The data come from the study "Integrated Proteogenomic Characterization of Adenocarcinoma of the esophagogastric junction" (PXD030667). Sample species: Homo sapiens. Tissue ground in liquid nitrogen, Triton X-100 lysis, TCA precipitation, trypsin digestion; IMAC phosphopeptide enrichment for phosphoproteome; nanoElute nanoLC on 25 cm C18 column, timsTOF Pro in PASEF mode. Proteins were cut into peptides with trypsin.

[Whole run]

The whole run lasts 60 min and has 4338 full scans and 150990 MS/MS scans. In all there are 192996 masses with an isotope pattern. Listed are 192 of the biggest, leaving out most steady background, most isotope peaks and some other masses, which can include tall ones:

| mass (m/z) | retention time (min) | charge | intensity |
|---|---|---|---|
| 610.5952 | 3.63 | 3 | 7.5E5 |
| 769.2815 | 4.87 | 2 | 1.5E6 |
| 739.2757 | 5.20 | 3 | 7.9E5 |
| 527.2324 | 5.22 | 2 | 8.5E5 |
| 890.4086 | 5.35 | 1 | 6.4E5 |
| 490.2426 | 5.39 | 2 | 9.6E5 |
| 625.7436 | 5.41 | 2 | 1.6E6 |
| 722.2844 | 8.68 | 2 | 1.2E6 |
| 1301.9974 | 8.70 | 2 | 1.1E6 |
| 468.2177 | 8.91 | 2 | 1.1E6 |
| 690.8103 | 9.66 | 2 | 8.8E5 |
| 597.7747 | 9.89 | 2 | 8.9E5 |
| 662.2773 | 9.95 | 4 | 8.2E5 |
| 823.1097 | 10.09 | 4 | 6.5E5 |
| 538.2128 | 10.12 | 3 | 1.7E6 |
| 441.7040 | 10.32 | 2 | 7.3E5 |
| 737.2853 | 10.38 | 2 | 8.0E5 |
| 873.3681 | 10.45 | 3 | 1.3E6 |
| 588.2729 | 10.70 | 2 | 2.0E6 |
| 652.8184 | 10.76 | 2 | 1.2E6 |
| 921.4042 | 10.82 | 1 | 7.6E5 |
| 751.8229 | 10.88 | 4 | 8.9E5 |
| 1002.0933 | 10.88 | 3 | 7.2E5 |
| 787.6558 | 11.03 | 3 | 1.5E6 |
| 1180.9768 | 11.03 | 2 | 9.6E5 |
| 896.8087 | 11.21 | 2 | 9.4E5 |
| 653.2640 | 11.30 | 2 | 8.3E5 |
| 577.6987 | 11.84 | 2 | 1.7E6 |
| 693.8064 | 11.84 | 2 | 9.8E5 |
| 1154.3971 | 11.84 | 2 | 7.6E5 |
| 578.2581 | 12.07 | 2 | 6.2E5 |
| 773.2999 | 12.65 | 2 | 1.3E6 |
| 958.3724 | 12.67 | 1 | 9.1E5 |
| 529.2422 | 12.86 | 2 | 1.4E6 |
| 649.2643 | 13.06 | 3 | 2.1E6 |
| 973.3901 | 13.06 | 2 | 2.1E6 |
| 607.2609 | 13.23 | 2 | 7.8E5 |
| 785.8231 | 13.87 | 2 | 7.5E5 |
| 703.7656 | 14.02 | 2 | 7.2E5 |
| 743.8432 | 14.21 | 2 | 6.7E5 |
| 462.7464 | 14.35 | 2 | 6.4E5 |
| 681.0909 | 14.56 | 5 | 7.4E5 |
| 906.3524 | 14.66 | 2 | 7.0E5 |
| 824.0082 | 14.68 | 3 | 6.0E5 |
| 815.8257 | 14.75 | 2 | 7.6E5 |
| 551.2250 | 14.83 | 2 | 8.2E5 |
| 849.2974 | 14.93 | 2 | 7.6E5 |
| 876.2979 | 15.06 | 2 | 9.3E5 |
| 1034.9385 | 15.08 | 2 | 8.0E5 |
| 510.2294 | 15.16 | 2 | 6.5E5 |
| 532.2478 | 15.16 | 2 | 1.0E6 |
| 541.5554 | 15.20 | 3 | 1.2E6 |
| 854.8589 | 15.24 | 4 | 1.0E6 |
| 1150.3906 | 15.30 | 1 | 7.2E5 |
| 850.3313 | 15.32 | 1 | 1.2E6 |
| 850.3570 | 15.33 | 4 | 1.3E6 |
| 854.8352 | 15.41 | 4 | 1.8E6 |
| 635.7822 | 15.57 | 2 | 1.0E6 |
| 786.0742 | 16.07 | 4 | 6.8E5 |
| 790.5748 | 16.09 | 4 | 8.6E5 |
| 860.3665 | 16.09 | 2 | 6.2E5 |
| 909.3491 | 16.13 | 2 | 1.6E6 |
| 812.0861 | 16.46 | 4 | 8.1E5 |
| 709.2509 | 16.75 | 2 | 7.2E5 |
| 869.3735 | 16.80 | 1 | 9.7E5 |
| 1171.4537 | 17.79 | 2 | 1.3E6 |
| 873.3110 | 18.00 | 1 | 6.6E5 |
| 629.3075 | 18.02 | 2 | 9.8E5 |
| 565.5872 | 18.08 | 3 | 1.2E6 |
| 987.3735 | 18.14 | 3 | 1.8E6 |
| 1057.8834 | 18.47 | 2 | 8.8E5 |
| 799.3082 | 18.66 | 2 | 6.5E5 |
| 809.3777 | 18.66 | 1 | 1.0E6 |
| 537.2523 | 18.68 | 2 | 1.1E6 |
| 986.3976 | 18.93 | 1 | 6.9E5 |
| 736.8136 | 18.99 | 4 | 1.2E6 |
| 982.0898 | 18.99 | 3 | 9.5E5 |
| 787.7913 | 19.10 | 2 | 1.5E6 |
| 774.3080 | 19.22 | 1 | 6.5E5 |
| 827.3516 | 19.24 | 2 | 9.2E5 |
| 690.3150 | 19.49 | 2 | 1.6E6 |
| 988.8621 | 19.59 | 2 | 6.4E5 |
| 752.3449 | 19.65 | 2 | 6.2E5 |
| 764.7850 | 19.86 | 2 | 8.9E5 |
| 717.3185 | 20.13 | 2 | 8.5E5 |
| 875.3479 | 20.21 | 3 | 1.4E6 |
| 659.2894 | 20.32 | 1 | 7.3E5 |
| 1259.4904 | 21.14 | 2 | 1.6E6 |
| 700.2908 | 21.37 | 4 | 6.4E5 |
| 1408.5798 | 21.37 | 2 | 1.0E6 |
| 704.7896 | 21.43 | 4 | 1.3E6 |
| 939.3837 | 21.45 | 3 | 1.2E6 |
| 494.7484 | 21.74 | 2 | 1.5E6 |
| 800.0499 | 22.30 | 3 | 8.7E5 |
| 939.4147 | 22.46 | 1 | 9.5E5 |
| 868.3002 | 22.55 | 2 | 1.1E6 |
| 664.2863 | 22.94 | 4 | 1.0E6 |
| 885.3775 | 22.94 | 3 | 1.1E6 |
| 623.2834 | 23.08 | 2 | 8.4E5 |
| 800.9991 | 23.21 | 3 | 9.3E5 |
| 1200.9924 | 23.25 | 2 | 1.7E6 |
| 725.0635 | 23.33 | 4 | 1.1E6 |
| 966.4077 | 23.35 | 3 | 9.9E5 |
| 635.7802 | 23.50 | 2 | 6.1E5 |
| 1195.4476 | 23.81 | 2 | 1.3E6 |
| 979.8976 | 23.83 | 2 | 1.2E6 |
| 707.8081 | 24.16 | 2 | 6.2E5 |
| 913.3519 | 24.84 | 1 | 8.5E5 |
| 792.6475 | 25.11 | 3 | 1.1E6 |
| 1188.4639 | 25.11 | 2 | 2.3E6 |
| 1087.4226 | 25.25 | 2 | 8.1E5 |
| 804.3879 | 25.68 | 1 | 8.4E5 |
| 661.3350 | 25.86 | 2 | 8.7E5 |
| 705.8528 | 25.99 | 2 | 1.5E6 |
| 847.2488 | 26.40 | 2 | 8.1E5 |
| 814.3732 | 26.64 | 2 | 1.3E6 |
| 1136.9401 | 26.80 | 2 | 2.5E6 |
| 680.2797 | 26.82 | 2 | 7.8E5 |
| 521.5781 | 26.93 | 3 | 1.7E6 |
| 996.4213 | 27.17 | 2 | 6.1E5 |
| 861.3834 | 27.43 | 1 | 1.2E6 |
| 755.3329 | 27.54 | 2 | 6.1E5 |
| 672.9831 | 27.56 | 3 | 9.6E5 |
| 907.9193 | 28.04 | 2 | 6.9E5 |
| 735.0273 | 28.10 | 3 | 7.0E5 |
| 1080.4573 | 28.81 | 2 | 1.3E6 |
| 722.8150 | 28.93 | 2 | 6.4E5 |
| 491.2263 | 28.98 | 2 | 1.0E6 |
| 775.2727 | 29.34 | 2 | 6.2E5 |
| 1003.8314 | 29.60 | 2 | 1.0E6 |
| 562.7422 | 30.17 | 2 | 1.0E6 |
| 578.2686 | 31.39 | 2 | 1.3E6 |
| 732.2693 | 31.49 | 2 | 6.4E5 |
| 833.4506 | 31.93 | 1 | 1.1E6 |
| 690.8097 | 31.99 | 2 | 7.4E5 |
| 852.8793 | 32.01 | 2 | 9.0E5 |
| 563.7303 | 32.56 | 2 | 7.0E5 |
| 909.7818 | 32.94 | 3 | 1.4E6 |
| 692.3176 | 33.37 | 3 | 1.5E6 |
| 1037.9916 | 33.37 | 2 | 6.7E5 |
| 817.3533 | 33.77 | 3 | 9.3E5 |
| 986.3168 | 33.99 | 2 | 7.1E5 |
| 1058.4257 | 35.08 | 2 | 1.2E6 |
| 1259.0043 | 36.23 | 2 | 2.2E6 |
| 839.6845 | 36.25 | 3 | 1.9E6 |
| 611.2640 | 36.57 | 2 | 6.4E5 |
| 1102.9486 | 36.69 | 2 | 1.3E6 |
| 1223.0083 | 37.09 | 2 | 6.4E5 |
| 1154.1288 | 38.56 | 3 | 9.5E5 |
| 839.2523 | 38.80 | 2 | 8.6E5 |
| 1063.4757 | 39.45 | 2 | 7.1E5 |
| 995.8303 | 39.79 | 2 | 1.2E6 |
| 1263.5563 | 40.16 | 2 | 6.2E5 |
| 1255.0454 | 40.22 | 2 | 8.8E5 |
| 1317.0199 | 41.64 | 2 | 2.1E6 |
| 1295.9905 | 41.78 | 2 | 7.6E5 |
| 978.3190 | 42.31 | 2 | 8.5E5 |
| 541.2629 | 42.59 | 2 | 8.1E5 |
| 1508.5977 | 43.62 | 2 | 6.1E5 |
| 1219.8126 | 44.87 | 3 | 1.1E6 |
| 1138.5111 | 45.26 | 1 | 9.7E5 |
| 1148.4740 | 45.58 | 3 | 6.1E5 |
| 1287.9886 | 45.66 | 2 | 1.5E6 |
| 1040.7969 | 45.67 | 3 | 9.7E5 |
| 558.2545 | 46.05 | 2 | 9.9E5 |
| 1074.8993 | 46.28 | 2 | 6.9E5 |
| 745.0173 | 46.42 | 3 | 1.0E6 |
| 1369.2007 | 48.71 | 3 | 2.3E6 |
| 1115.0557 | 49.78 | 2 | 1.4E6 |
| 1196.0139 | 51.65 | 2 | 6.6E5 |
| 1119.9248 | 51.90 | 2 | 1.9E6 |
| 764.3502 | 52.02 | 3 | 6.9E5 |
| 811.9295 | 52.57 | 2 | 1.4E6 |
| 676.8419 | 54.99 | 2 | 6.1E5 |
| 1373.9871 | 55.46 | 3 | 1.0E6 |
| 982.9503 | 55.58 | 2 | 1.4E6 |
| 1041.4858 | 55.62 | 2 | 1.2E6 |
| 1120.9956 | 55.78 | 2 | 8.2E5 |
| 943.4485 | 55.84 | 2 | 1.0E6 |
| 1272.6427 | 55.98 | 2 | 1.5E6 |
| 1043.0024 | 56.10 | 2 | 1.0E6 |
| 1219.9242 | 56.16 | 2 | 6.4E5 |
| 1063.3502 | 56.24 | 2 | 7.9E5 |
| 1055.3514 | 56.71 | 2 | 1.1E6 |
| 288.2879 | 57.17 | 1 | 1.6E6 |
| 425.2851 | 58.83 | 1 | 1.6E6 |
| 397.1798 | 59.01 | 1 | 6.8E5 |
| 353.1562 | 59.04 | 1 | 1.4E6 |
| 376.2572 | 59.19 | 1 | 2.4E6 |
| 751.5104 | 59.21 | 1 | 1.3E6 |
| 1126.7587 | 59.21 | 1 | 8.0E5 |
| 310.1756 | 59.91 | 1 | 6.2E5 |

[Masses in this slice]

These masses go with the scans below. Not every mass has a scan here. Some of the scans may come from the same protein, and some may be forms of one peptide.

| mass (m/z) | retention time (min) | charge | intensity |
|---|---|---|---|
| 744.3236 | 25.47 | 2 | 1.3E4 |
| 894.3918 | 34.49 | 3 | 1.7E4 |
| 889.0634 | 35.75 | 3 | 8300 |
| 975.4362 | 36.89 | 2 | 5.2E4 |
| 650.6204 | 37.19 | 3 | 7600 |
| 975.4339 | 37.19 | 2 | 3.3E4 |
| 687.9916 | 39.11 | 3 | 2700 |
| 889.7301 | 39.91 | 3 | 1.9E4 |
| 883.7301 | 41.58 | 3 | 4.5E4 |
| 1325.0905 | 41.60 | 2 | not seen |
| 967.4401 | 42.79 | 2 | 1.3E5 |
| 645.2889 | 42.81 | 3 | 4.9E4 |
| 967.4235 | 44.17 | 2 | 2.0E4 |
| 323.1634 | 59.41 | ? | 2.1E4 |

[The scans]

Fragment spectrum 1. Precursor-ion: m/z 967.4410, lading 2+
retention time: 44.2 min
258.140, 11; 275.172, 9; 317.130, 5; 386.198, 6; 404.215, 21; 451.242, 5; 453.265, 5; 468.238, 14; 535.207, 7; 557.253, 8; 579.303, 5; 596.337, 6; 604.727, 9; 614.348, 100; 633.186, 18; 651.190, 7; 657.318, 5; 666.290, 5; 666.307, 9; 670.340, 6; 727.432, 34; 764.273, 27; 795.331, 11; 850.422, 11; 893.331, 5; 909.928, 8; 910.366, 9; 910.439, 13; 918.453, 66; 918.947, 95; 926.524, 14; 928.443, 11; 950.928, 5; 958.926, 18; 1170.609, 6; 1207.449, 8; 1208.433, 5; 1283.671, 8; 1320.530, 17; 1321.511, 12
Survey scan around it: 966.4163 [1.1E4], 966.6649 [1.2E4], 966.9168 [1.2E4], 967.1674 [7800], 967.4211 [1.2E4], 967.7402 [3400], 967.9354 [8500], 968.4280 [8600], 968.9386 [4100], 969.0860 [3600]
Peaks accounted for:
258.140	y2-NH3
275.172	y2
386.198	y3-H2O
404.215	y3
596.337	y5-H2O
614.348	y5
633.186	b5-H2O
651.190	b5
666.307	b6-H3PO4
727.432	y6
764.273	b6
795.331	b7-H3PO4
893.331	b7
910.366	b8-H3PO4
918.453	parent-H3PO4 2+
918.947	parent-H3PO4 2+ M+1
926.524	y8
958.926	parent-NH3 2+
1170.609	y10
1207.449	b10
1283.671	y11
1320.530	b11
Plausible peptides:
1. HS(+79.97)QSMIEDAQLPLEQK | 85%
2. HSQS(+79.97)MIEDAQLPLEQK | 15%

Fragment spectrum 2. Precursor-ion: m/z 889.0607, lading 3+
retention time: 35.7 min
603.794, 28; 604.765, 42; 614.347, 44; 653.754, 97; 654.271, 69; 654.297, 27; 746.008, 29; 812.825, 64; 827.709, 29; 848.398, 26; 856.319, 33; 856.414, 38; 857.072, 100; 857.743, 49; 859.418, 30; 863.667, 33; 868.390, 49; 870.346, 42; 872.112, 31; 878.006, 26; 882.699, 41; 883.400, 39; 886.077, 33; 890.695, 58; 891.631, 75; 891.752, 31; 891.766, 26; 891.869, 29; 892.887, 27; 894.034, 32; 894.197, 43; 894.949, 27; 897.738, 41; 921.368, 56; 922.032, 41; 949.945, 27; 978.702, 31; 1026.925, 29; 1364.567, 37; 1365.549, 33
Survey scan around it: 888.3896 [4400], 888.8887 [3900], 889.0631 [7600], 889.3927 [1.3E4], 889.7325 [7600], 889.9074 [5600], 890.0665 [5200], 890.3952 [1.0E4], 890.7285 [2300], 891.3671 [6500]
Peaks accounted for:
614.347	y5
812.825	b13 2+
856.414	parent-H3PO4 3+
870.346	b14 2+
883.400	parent-NH3 3+
Plausible peptides:
1. T(+79.97)PEEMKHSQSM(+15.99)IEDAQLPLEQK | 40%
2. T(+79.97)PEEM(+15.99)KHSQSMIEDAQLPLEQK | 15%

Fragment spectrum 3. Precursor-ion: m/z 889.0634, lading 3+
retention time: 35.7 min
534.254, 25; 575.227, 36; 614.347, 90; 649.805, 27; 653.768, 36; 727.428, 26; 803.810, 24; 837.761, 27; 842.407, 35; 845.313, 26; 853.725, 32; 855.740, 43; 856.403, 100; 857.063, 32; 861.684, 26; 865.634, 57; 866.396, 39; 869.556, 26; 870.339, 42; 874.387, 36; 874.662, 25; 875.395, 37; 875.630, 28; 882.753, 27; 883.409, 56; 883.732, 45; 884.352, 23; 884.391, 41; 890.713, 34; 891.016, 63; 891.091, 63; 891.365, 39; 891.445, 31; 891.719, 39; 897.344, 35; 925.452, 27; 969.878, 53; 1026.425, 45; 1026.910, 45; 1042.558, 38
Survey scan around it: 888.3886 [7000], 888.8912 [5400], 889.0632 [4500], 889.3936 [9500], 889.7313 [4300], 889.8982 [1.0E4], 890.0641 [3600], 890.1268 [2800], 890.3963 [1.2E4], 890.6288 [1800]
Peaks accounted for:
614.347	y5
727.428	y6
803.810	b13-H2O 2+
856.403	parent-H3PO4 3+
870.339	b14 2+
897.344	b15-NH3 2+
969.878	b16 2+
1026.425	b17 2+
Plausible peptides:
1. T(+79.97)PEEMKHSQSM(+15.99)IEDAQLPLEQK | 50%

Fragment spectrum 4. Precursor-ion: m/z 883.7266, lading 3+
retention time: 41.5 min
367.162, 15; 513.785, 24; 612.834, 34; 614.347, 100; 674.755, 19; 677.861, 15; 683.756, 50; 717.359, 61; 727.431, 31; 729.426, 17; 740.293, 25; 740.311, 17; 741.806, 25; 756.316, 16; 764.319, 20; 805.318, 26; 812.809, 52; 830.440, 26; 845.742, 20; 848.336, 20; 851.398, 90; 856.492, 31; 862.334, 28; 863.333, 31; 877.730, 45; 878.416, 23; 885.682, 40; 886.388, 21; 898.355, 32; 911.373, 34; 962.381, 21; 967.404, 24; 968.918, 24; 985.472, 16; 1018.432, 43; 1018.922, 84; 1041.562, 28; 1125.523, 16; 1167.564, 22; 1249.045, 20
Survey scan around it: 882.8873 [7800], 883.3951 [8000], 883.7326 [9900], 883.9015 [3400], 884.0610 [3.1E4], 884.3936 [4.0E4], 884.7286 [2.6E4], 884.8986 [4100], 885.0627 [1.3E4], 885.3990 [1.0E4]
Peaks accounted for:
614.347	y5
674.755	b11-H2O 2+
683.756	b11 2+
727.431	y6
740.311	b12 2+
862.334	b14 2+
877.730	parent-H2O 3+
1018.432	b17 2+
1041.562	y9
Plausible peptides:
1. T(+79.97)PEEMKHSQSMIEDAQLPLEQK | 75%
2. TPEEMKHSQS(+79.97)MIEDAQLPLEQK | 10%
3. TPEEMKHS(+79.97)QSMIEDAQLPLEQK | 5%

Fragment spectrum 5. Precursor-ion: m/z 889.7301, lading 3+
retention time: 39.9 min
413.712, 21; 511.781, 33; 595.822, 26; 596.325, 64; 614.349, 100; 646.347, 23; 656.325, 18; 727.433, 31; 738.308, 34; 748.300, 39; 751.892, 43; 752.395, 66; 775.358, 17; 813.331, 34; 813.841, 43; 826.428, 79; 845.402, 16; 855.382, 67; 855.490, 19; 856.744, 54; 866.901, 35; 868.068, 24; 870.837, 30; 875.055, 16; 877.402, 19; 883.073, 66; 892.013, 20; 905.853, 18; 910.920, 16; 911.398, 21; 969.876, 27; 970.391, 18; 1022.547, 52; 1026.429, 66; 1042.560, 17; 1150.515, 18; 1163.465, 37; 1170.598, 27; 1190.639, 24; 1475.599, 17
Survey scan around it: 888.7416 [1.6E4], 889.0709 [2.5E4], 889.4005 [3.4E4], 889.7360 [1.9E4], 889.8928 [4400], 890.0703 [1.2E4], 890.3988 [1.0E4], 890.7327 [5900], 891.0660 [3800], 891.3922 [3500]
Peaks accounted for:
614.349	y5
727.433	y6
748.300	b12 2+
855.490	y7
905.853	b15 2+
969.876	b16 2+
1026.429	b17 2+
1170.598	y10
Plausible peptides:
1. T(+79.97)PEEM(+15.99)KHSQSMIEDAQLPLEQK at M+2 | 45%
2. TPEEMKHSQS(+79.97)M(+15.99)IEDAQLPLEQK at M+2 | 10%
3. TPEEM(+15.99)KHSQS(+79.97)MIEDAQLPLEQK at M+2 | 5%

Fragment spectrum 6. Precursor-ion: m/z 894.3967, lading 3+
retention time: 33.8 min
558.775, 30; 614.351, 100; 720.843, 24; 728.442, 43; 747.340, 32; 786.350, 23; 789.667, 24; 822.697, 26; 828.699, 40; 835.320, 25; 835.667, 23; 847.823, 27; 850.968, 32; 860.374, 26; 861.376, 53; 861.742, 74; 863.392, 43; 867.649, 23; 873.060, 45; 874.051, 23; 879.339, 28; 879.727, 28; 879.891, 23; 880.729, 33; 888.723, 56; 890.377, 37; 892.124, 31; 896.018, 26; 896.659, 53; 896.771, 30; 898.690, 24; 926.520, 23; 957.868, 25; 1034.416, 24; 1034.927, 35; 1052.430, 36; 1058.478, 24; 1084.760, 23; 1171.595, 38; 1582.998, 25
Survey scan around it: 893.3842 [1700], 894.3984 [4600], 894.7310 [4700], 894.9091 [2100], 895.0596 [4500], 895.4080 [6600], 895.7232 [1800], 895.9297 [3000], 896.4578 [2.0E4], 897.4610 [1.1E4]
Peaks accounted for:
614.351	y5
861.742	parent-H3PO4 3+
888.723	parent-NH3 3+
926.520	y8
1034.416	b17 2+
Plausible peptides:
1. T(+79.97)PEEM(+15.99)KHSQSM(+15.99)IEDAQLPLEQK | 55%

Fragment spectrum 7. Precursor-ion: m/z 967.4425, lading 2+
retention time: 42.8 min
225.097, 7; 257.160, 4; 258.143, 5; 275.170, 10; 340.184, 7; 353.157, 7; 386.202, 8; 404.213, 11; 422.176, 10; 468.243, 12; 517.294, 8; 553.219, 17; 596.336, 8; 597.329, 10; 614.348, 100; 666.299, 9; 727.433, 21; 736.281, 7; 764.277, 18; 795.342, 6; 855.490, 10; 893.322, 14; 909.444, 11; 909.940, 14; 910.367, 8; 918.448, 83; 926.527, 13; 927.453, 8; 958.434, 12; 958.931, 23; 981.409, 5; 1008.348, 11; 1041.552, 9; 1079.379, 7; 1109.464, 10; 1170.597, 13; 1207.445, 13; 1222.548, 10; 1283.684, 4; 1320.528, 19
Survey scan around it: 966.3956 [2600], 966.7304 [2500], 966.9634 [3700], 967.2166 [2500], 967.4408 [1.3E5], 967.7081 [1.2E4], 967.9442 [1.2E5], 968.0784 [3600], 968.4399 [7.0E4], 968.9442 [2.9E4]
The same precursor as scan 1. A modification may sit on another residue here, which would move the fragments between the two sites. The peaks in common include scan 1's b11, y2, y3, y5, y6, y8, y10 and y11.
Peaks accounted for:
225.097	b2
257.160	y2-H2O
258.143	y2-NH3
275.170	y2
340.184	int PLE
353.157	b3
386.202	y3-H2O
404.213	y3
422.176	b4-H3PO4
468.243	int PLEQ
517.294	y4
553.219	b5-H3PO4
596.336	y5-H2O
597.329	y5-NH3
614.348	y5
666.299	b6-H3PO4
727.433	y6
736.281	a6
764.277	b6
795.342	b7-H3PO4
855.490	y7
893.322	b7
910.367	b8-H3PO4
918.448	parent-H3PO4 2+
926.527	y8
958.434	parent-H2O 2+
958.931	parent-NH3 2+
981.409	b9-H3PO4
1008.348	b8
1041.552	y9
1079.379	b9
1109.464	b10-H3PO4
1170.597	y10
1207.445	b10
1222.548	b11-H3PO4
1283.684	y11
1320.528	b11
Plausible peptides:
1. HSQS(+79.97)MIEDAQLPLEQK | 99%

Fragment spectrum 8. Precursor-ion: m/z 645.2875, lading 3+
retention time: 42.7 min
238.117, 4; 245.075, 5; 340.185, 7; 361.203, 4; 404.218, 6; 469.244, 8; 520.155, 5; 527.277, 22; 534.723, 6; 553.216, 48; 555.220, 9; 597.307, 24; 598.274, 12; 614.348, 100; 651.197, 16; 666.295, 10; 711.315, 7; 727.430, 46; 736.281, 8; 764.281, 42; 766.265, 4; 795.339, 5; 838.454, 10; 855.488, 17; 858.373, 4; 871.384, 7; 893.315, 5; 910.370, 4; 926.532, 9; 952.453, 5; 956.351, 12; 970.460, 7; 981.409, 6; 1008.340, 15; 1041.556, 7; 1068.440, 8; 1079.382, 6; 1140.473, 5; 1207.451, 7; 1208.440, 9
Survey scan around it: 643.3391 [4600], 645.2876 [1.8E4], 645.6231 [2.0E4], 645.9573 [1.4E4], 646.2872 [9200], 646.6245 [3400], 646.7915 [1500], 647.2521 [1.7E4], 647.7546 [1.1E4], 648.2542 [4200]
Same neutral mass as scan 1, at another charge. Shared peaks include scan 1's b5, b6, b7, b10, y3, y5, y6 and y8.
Peaks accounted for:
245.075	int ED
340.185	int PLE
404.218	y3
520.155	b4
553.216	b5-H3PO4
614.348	y5
651.197	b5
666.295	b6-H3PO4
727.430	y6
736.281	a6
764.281	b6
795.339	b7-H3PO4
838.454	y7-NH3
855.488	y7
893.315	b7
910.370	b8-H3PO4
926.532	y8
981.409	b9-H3PO4
1008.340	b8
1041.556	y9
1079.382	b9
1207.451	b10
Plausible peptides:
1. HS(+79.97)QSMIEDAQLPLEQK | 70%
2. HSQS(+79.97)MIEDAQLPLEQK | 25%

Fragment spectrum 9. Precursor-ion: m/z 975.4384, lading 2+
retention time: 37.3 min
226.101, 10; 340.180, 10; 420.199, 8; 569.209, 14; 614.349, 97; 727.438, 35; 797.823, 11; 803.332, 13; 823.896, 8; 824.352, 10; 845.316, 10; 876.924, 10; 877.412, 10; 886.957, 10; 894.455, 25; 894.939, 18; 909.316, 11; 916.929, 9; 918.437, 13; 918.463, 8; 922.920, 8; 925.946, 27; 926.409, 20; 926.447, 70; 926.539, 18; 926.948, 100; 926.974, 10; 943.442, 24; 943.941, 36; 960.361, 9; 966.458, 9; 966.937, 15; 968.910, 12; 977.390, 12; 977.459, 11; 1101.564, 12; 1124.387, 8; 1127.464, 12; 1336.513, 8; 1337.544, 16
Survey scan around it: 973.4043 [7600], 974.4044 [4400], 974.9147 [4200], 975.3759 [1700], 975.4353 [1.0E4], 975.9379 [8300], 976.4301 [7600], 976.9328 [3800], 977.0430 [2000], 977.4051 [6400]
Peaks accounted for:
569.209	b5-H3PO4
614.349	y5
727.438	y6
845.316	b7-CH4SO
909.316	b7
926.447	parent-H3PO4 2+
926.539	y8
926.948	parent-H3PO4 2+ M+1
943.442	parent-CH4SO 2+
943.941	parent-CH4SO 2+ M+1
966.937	parent-NH3 2+
1336.513	b11
Plausible peptides:
1. HS(+79.97)QSM(+15.99)IEDAQLPLEQK | 45%
2. HSQS(+79.97)M(+15.99)IEDAQLPLEQK | 45%

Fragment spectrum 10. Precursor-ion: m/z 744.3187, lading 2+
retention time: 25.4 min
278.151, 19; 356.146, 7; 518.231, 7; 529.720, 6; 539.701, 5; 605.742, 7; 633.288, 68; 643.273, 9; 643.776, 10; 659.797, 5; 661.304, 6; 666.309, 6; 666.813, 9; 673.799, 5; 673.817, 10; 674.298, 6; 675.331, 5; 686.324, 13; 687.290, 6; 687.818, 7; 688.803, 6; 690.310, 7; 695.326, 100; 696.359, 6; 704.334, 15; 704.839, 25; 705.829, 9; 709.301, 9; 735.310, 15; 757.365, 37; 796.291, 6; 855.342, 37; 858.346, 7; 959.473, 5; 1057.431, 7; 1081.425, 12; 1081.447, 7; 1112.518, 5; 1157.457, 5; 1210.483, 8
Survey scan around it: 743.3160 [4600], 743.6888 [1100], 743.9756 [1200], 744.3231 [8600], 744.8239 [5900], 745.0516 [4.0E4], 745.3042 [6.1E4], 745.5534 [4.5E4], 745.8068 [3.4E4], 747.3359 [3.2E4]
Peaks accounted for:
278.151	y2
356.146	int PEE
518.231	b5
605.742	b10 2+
633.288	y5
643.273	y10 2+
643.776	y10 2+ M+1
659.797	y11-H3PO4 2+
695.326	parent-H3PO4 2+
735.310	parent-H2O 2+
757.365	b7-H3PO4
796.291	y6-H2O
855.342	b7
959.473	y8-H3PO4
1057.431	y8
1081.447	b9
1112.518	b10-H3PO4
1210.483	b10
Plausible peptides:
1. AMIDSRT(+79.97)PEEMK | 65%
2. AMIDS(+79.97)RTPEEMK | 35%

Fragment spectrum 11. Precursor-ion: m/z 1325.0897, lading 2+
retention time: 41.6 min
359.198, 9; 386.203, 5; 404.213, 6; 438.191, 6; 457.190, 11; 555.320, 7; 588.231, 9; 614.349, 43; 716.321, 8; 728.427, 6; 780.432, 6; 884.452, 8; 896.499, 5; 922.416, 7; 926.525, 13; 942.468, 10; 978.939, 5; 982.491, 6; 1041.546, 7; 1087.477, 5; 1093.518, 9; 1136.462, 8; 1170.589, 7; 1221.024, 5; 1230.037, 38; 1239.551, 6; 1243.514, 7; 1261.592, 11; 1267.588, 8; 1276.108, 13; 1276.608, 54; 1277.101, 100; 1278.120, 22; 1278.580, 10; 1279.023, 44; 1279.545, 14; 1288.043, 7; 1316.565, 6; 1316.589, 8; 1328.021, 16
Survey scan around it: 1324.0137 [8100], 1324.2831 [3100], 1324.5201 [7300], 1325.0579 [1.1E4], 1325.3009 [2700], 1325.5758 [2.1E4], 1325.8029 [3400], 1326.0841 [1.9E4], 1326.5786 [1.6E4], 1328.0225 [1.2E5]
Peaks accounted for:
386.203	y3-H2O
404.213	y3
457.190	b4
588.231	b5
614.349	y5
716.321	b6
922.416	b8-H3PO4
926.525	y8
982.491	y17-H3PO4 2+
1041.546	y9
1170.589	y10
1243.514	b21-NH3 2+
1276.108	parent-H3PO4 2+
1316.589	parent-NH3 2+
Plausible peptides:
1. TPEEMKHS(+79.97)QSMIEDAQLPLEQK | 50%
2. TPEEMKHSQS(+79.97)MIEDAQLPLEQK | 40%

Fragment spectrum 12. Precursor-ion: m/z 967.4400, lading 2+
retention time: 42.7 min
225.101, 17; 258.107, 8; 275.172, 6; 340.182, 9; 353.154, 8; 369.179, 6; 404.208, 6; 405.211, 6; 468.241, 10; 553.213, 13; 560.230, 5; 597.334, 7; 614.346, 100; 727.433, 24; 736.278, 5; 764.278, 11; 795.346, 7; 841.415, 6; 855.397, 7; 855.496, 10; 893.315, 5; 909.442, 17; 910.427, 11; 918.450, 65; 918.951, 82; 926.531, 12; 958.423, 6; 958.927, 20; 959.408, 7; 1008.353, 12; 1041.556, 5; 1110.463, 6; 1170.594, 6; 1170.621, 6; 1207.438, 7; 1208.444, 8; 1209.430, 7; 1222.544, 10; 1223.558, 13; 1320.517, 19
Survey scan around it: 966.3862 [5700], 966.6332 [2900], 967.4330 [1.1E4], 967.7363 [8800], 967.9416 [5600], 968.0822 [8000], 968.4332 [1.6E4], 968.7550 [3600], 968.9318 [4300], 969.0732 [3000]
Same precursor as scan 1, but 2 min earlier. A modification may sit on another residue here, which would move the fragments between the two sites. The peaks in common include scan 1's b10, b11, y2, y3, y5, y6, y8 and y10.
Peaks accounted for:
225.101	b2
258.107	int EQ
275.172	y2
353.154	b3
404.208	y3
468.241	int PLEQ
553.213	b5-H3PO4
597.334	y5-NH3
614.346	y5
727.433	y6
736.278	a6
764.278	b6
795.346	b7-H3PO4
855.397	y14 2+
855.496	y7
893.315	b7
918.450	parent-H3PO4 2+
918.951	parent-H3PO4 2+ M+1
926.531	y8
958.423	parent-H2O 2+
958.927	parent-NH3 2+
1008.353	b8
1041.556	y9
1170.594	y10
1207.438	b10
1208.444	b10 M+1
1222.544	b11-H3PO4
1320.517	b11
Plausible peptides:
1. HSQS(+79.97)MIEDAQLPLEQK | 99%

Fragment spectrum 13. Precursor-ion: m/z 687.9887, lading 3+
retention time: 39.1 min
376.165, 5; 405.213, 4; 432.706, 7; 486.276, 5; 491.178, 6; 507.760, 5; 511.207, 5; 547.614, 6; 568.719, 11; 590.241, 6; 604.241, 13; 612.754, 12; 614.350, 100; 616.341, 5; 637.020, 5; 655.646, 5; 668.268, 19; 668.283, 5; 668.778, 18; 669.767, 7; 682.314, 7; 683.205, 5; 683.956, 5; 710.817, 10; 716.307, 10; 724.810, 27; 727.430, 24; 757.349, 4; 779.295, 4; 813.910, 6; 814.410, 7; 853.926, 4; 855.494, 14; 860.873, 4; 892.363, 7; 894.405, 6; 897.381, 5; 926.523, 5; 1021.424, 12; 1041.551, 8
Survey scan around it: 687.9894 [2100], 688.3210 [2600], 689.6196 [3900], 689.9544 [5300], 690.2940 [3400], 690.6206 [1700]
Compared with scan 7, this peptide measures about 128.07 Da heavier. The peaks in common include scan 7's y5, y6, y7, y8 and y9. Moved by the same mass: that scan's b6 to 892.363 (b7 here).
Peaks accounted for:
511.207	b8 2+
568.719	b9 2+
604.241	b10 2+
614.350	y5
668.268	b11 2+
682.314	parent-NH3 3+
716.307	b12-NH3 2+
724.810	b12 2+
727.430	y6
779.295	b6
855.494	y7
892.363	b7
894.405	b15 2+
926.523	y8
1021.424	b8
1041.551	y9
Plausible peptides:
1. KHS(+79.97)QSMIEDAQLPLEQK | 55%
2. KHSQS(+79.97)MIEDAQLPLEQK | 45%

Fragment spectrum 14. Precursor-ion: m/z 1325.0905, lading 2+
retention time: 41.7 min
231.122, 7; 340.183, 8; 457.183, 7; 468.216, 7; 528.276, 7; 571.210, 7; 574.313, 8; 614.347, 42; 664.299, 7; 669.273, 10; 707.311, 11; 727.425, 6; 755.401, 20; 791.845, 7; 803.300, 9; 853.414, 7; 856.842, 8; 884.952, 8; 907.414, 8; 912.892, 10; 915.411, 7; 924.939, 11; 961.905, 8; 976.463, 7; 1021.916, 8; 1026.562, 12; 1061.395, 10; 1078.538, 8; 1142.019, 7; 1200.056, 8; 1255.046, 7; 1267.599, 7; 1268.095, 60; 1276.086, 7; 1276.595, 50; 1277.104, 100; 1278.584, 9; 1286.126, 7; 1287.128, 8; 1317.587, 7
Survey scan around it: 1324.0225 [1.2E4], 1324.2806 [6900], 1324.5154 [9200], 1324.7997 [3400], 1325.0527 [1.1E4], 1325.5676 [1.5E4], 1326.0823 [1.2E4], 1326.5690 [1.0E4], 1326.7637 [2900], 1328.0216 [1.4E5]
Peaks accounted for:
614.347	y5
727.425	y6
912.892	b16-H3PO4 2+
961.905	b16 2+
Plausible peptides:
1. T(+79.97)PEEMKHSQSMIEDAQLPLEQK | 50%
2. TPEEMKHS(+79.97)QSMIEDAQLPLEQK | 5%
3. TPEEMKHSQS(+79.97)MIEDAQLPLEQK | 5%

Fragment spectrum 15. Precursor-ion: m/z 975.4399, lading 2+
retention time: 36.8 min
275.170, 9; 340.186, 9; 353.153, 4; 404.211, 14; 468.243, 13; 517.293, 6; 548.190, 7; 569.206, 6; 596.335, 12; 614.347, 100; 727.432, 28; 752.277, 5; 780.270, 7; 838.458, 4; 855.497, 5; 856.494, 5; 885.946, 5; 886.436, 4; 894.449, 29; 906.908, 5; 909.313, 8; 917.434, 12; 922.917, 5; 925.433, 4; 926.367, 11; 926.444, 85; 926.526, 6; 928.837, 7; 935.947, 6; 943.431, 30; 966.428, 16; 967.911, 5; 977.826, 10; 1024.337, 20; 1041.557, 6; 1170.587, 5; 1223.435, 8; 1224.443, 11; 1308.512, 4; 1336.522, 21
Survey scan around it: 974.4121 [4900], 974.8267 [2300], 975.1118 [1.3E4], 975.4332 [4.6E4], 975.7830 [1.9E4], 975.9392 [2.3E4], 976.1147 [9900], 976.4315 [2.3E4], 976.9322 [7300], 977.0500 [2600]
Against scan 7, this peptide measures about 15.99 Da heavier. Shared peaks include that scan's y3, y4, y5, y6, y7, y8, y9 and y10. Shifted by that mass: scan 7's b6 to 780.270, b7 to 909.313, b8 to 1024.337, b10 to 1223.435, b11 to 1336.522.
Peaks accounted for:
275.170	y2
340.186	int PLE
353.153	b3
404.211	y3
468.243	int PLEQ
517.293	y4
548.190	b9 2+
569.206	b5-H3PO4
596.335	y5-H2O
614.347	y5
727.432	y6
752.277	a6
780.270	b6
838.458	y7-NH3
855.497	y7
856.494	y7 M+1
906.908	y15 2+
909.313	b7
926.367	b8-H3PO4
926.444	parent-H3PO4 2+
926.526	y8
943.431	parent-CH4SO 2+
966.428	parent-H2O 2+
1024.337	b8
1041.557	y9
1170.587	y10
1223.435	b10
1224.443	b10 M+1
1336.522	b11
Plausible peptides:
1. HSQS(+79.97)M(+15.99)IEDAQLPLEQK | 85%
2. HS(+79.97)QSM(+15.99)IEDAQLPLEQK | 10%

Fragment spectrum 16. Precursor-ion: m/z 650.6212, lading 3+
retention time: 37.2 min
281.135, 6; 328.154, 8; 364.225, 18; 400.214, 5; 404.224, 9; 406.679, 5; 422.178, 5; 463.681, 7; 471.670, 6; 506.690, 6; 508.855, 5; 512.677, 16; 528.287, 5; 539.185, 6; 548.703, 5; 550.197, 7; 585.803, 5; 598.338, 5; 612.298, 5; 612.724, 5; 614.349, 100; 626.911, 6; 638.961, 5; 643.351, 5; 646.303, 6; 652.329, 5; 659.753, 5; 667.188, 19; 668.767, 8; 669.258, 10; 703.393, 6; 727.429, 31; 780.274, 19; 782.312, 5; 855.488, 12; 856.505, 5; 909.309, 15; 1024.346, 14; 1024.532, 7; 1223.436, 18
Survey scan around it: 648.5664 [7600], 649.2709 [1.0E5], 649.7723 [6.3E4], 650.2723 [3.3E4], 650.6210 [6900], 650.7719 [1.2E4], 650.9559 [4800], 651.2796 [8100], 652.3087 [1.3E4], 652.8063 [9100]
Same neutral mass as scan 15, at another charge and at about the same time. A modification may sit on another residue here, which would move the fragments between the two sites. The peaks in common include that scan's b6, b7, b8, b10, y5, y6 and y7.
Peaks accounted for:
364.225	y6 2+
422.178	b4-H3PO4
463.681	b8-H3PO4 2+
512.677	b8 2+
539.185	b9-H2O 2+
585.803	y10 2+
614.349	y5
659.753	b11-H2O 2+
667.188	b5
668.767	b11 2+
727.429	y6
780.274	b6
855.488	y7
909.309	b7
1024.346	b8
1024.532	y9-NH3
1223.436	b10
Plausible peptides:
1. HS(+79.97)QSM(+15.99)IEDAQLPLEQK | 65%
2. HSQS(+79.97)M(+15.99)IEDAQLPLEQK | 30%

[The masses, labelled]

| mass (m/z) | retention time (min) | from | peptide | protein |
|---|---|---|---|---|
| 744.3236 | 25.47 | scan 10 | AMIDSRT(+79.97)PEEMK (site uncertain) | IQGAP2 |
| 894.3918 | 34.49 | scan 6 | T(+79.97)PEEM(+15.99)KHSQSM(+15.99)IEDAQLPLEQK (uncertain) | IQGAP2, if the peptide is right |
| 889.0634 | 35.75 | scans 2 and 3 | T(+79.97)PEEMKHSQSM(+15.99)IEDAQLPLEQK (uncertain) | IQGAP2, if the peptide is right |
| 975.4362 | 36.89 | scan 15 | HSQS(+79.97)M(+15.99)IEDAQLPLEQK (site uncertain) | IQGAP2 |
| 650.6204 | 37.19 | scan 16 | HS(+79.97)QSM(+15.99)IEDAQLPLEQK (site uncertain) | IQGAP2 |
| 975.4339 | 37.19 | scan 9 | HS(+79.97)QSM(+15.99)IEDAQLPLEQK (site uncertain) | IQGAP2 |
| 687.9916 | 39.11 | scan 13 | KHS(+79.97)QSMIEDAQLPLEQK (site uncertain) | IQGAP2 |
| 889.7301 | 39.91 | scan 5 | T(+79.97)PEEM(+15.99)KHSQSMIEDAQLPLEQK at M+2 (only a guess) | IQGAP2, if the peptide is right |
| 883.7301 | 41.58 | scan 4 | T(+79.97)PEEMKHSQSMIEDAQLPLEQK (site uncertain) | IQGAP2 |
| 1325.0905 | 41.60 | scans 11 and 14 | TPEEMKHS(+79.97)QSMIEDAQLPLEQK (site uncertain) | IQGAP2 |
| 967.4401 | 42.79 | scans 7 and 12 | HSQS(+79.97)MIEDAQLPLEQK | IQGAP2 |
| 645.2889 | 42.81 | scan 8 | HS(+79.97)QSMIEDAQLPLEQK (site uncertain) | IQGAP2 |
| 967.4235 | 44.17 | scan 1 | HS(+79.97)QSMIEDAQLPLEQK (site uncertain) | IQGAP2 |
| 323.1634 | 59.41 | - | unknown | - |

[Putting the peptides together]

- Scans 1, 4, 7, 8, 9, 10, 11, 12, 13, 15 and 16: 4 peptides of Ras GTPase-activating-like protein IQGAP2 (IQGAP2, Q13576). These scans cover residues 1343-1370 of its 1575 residues. Scans 2, 3, 5, 6 and 14 may belong here too.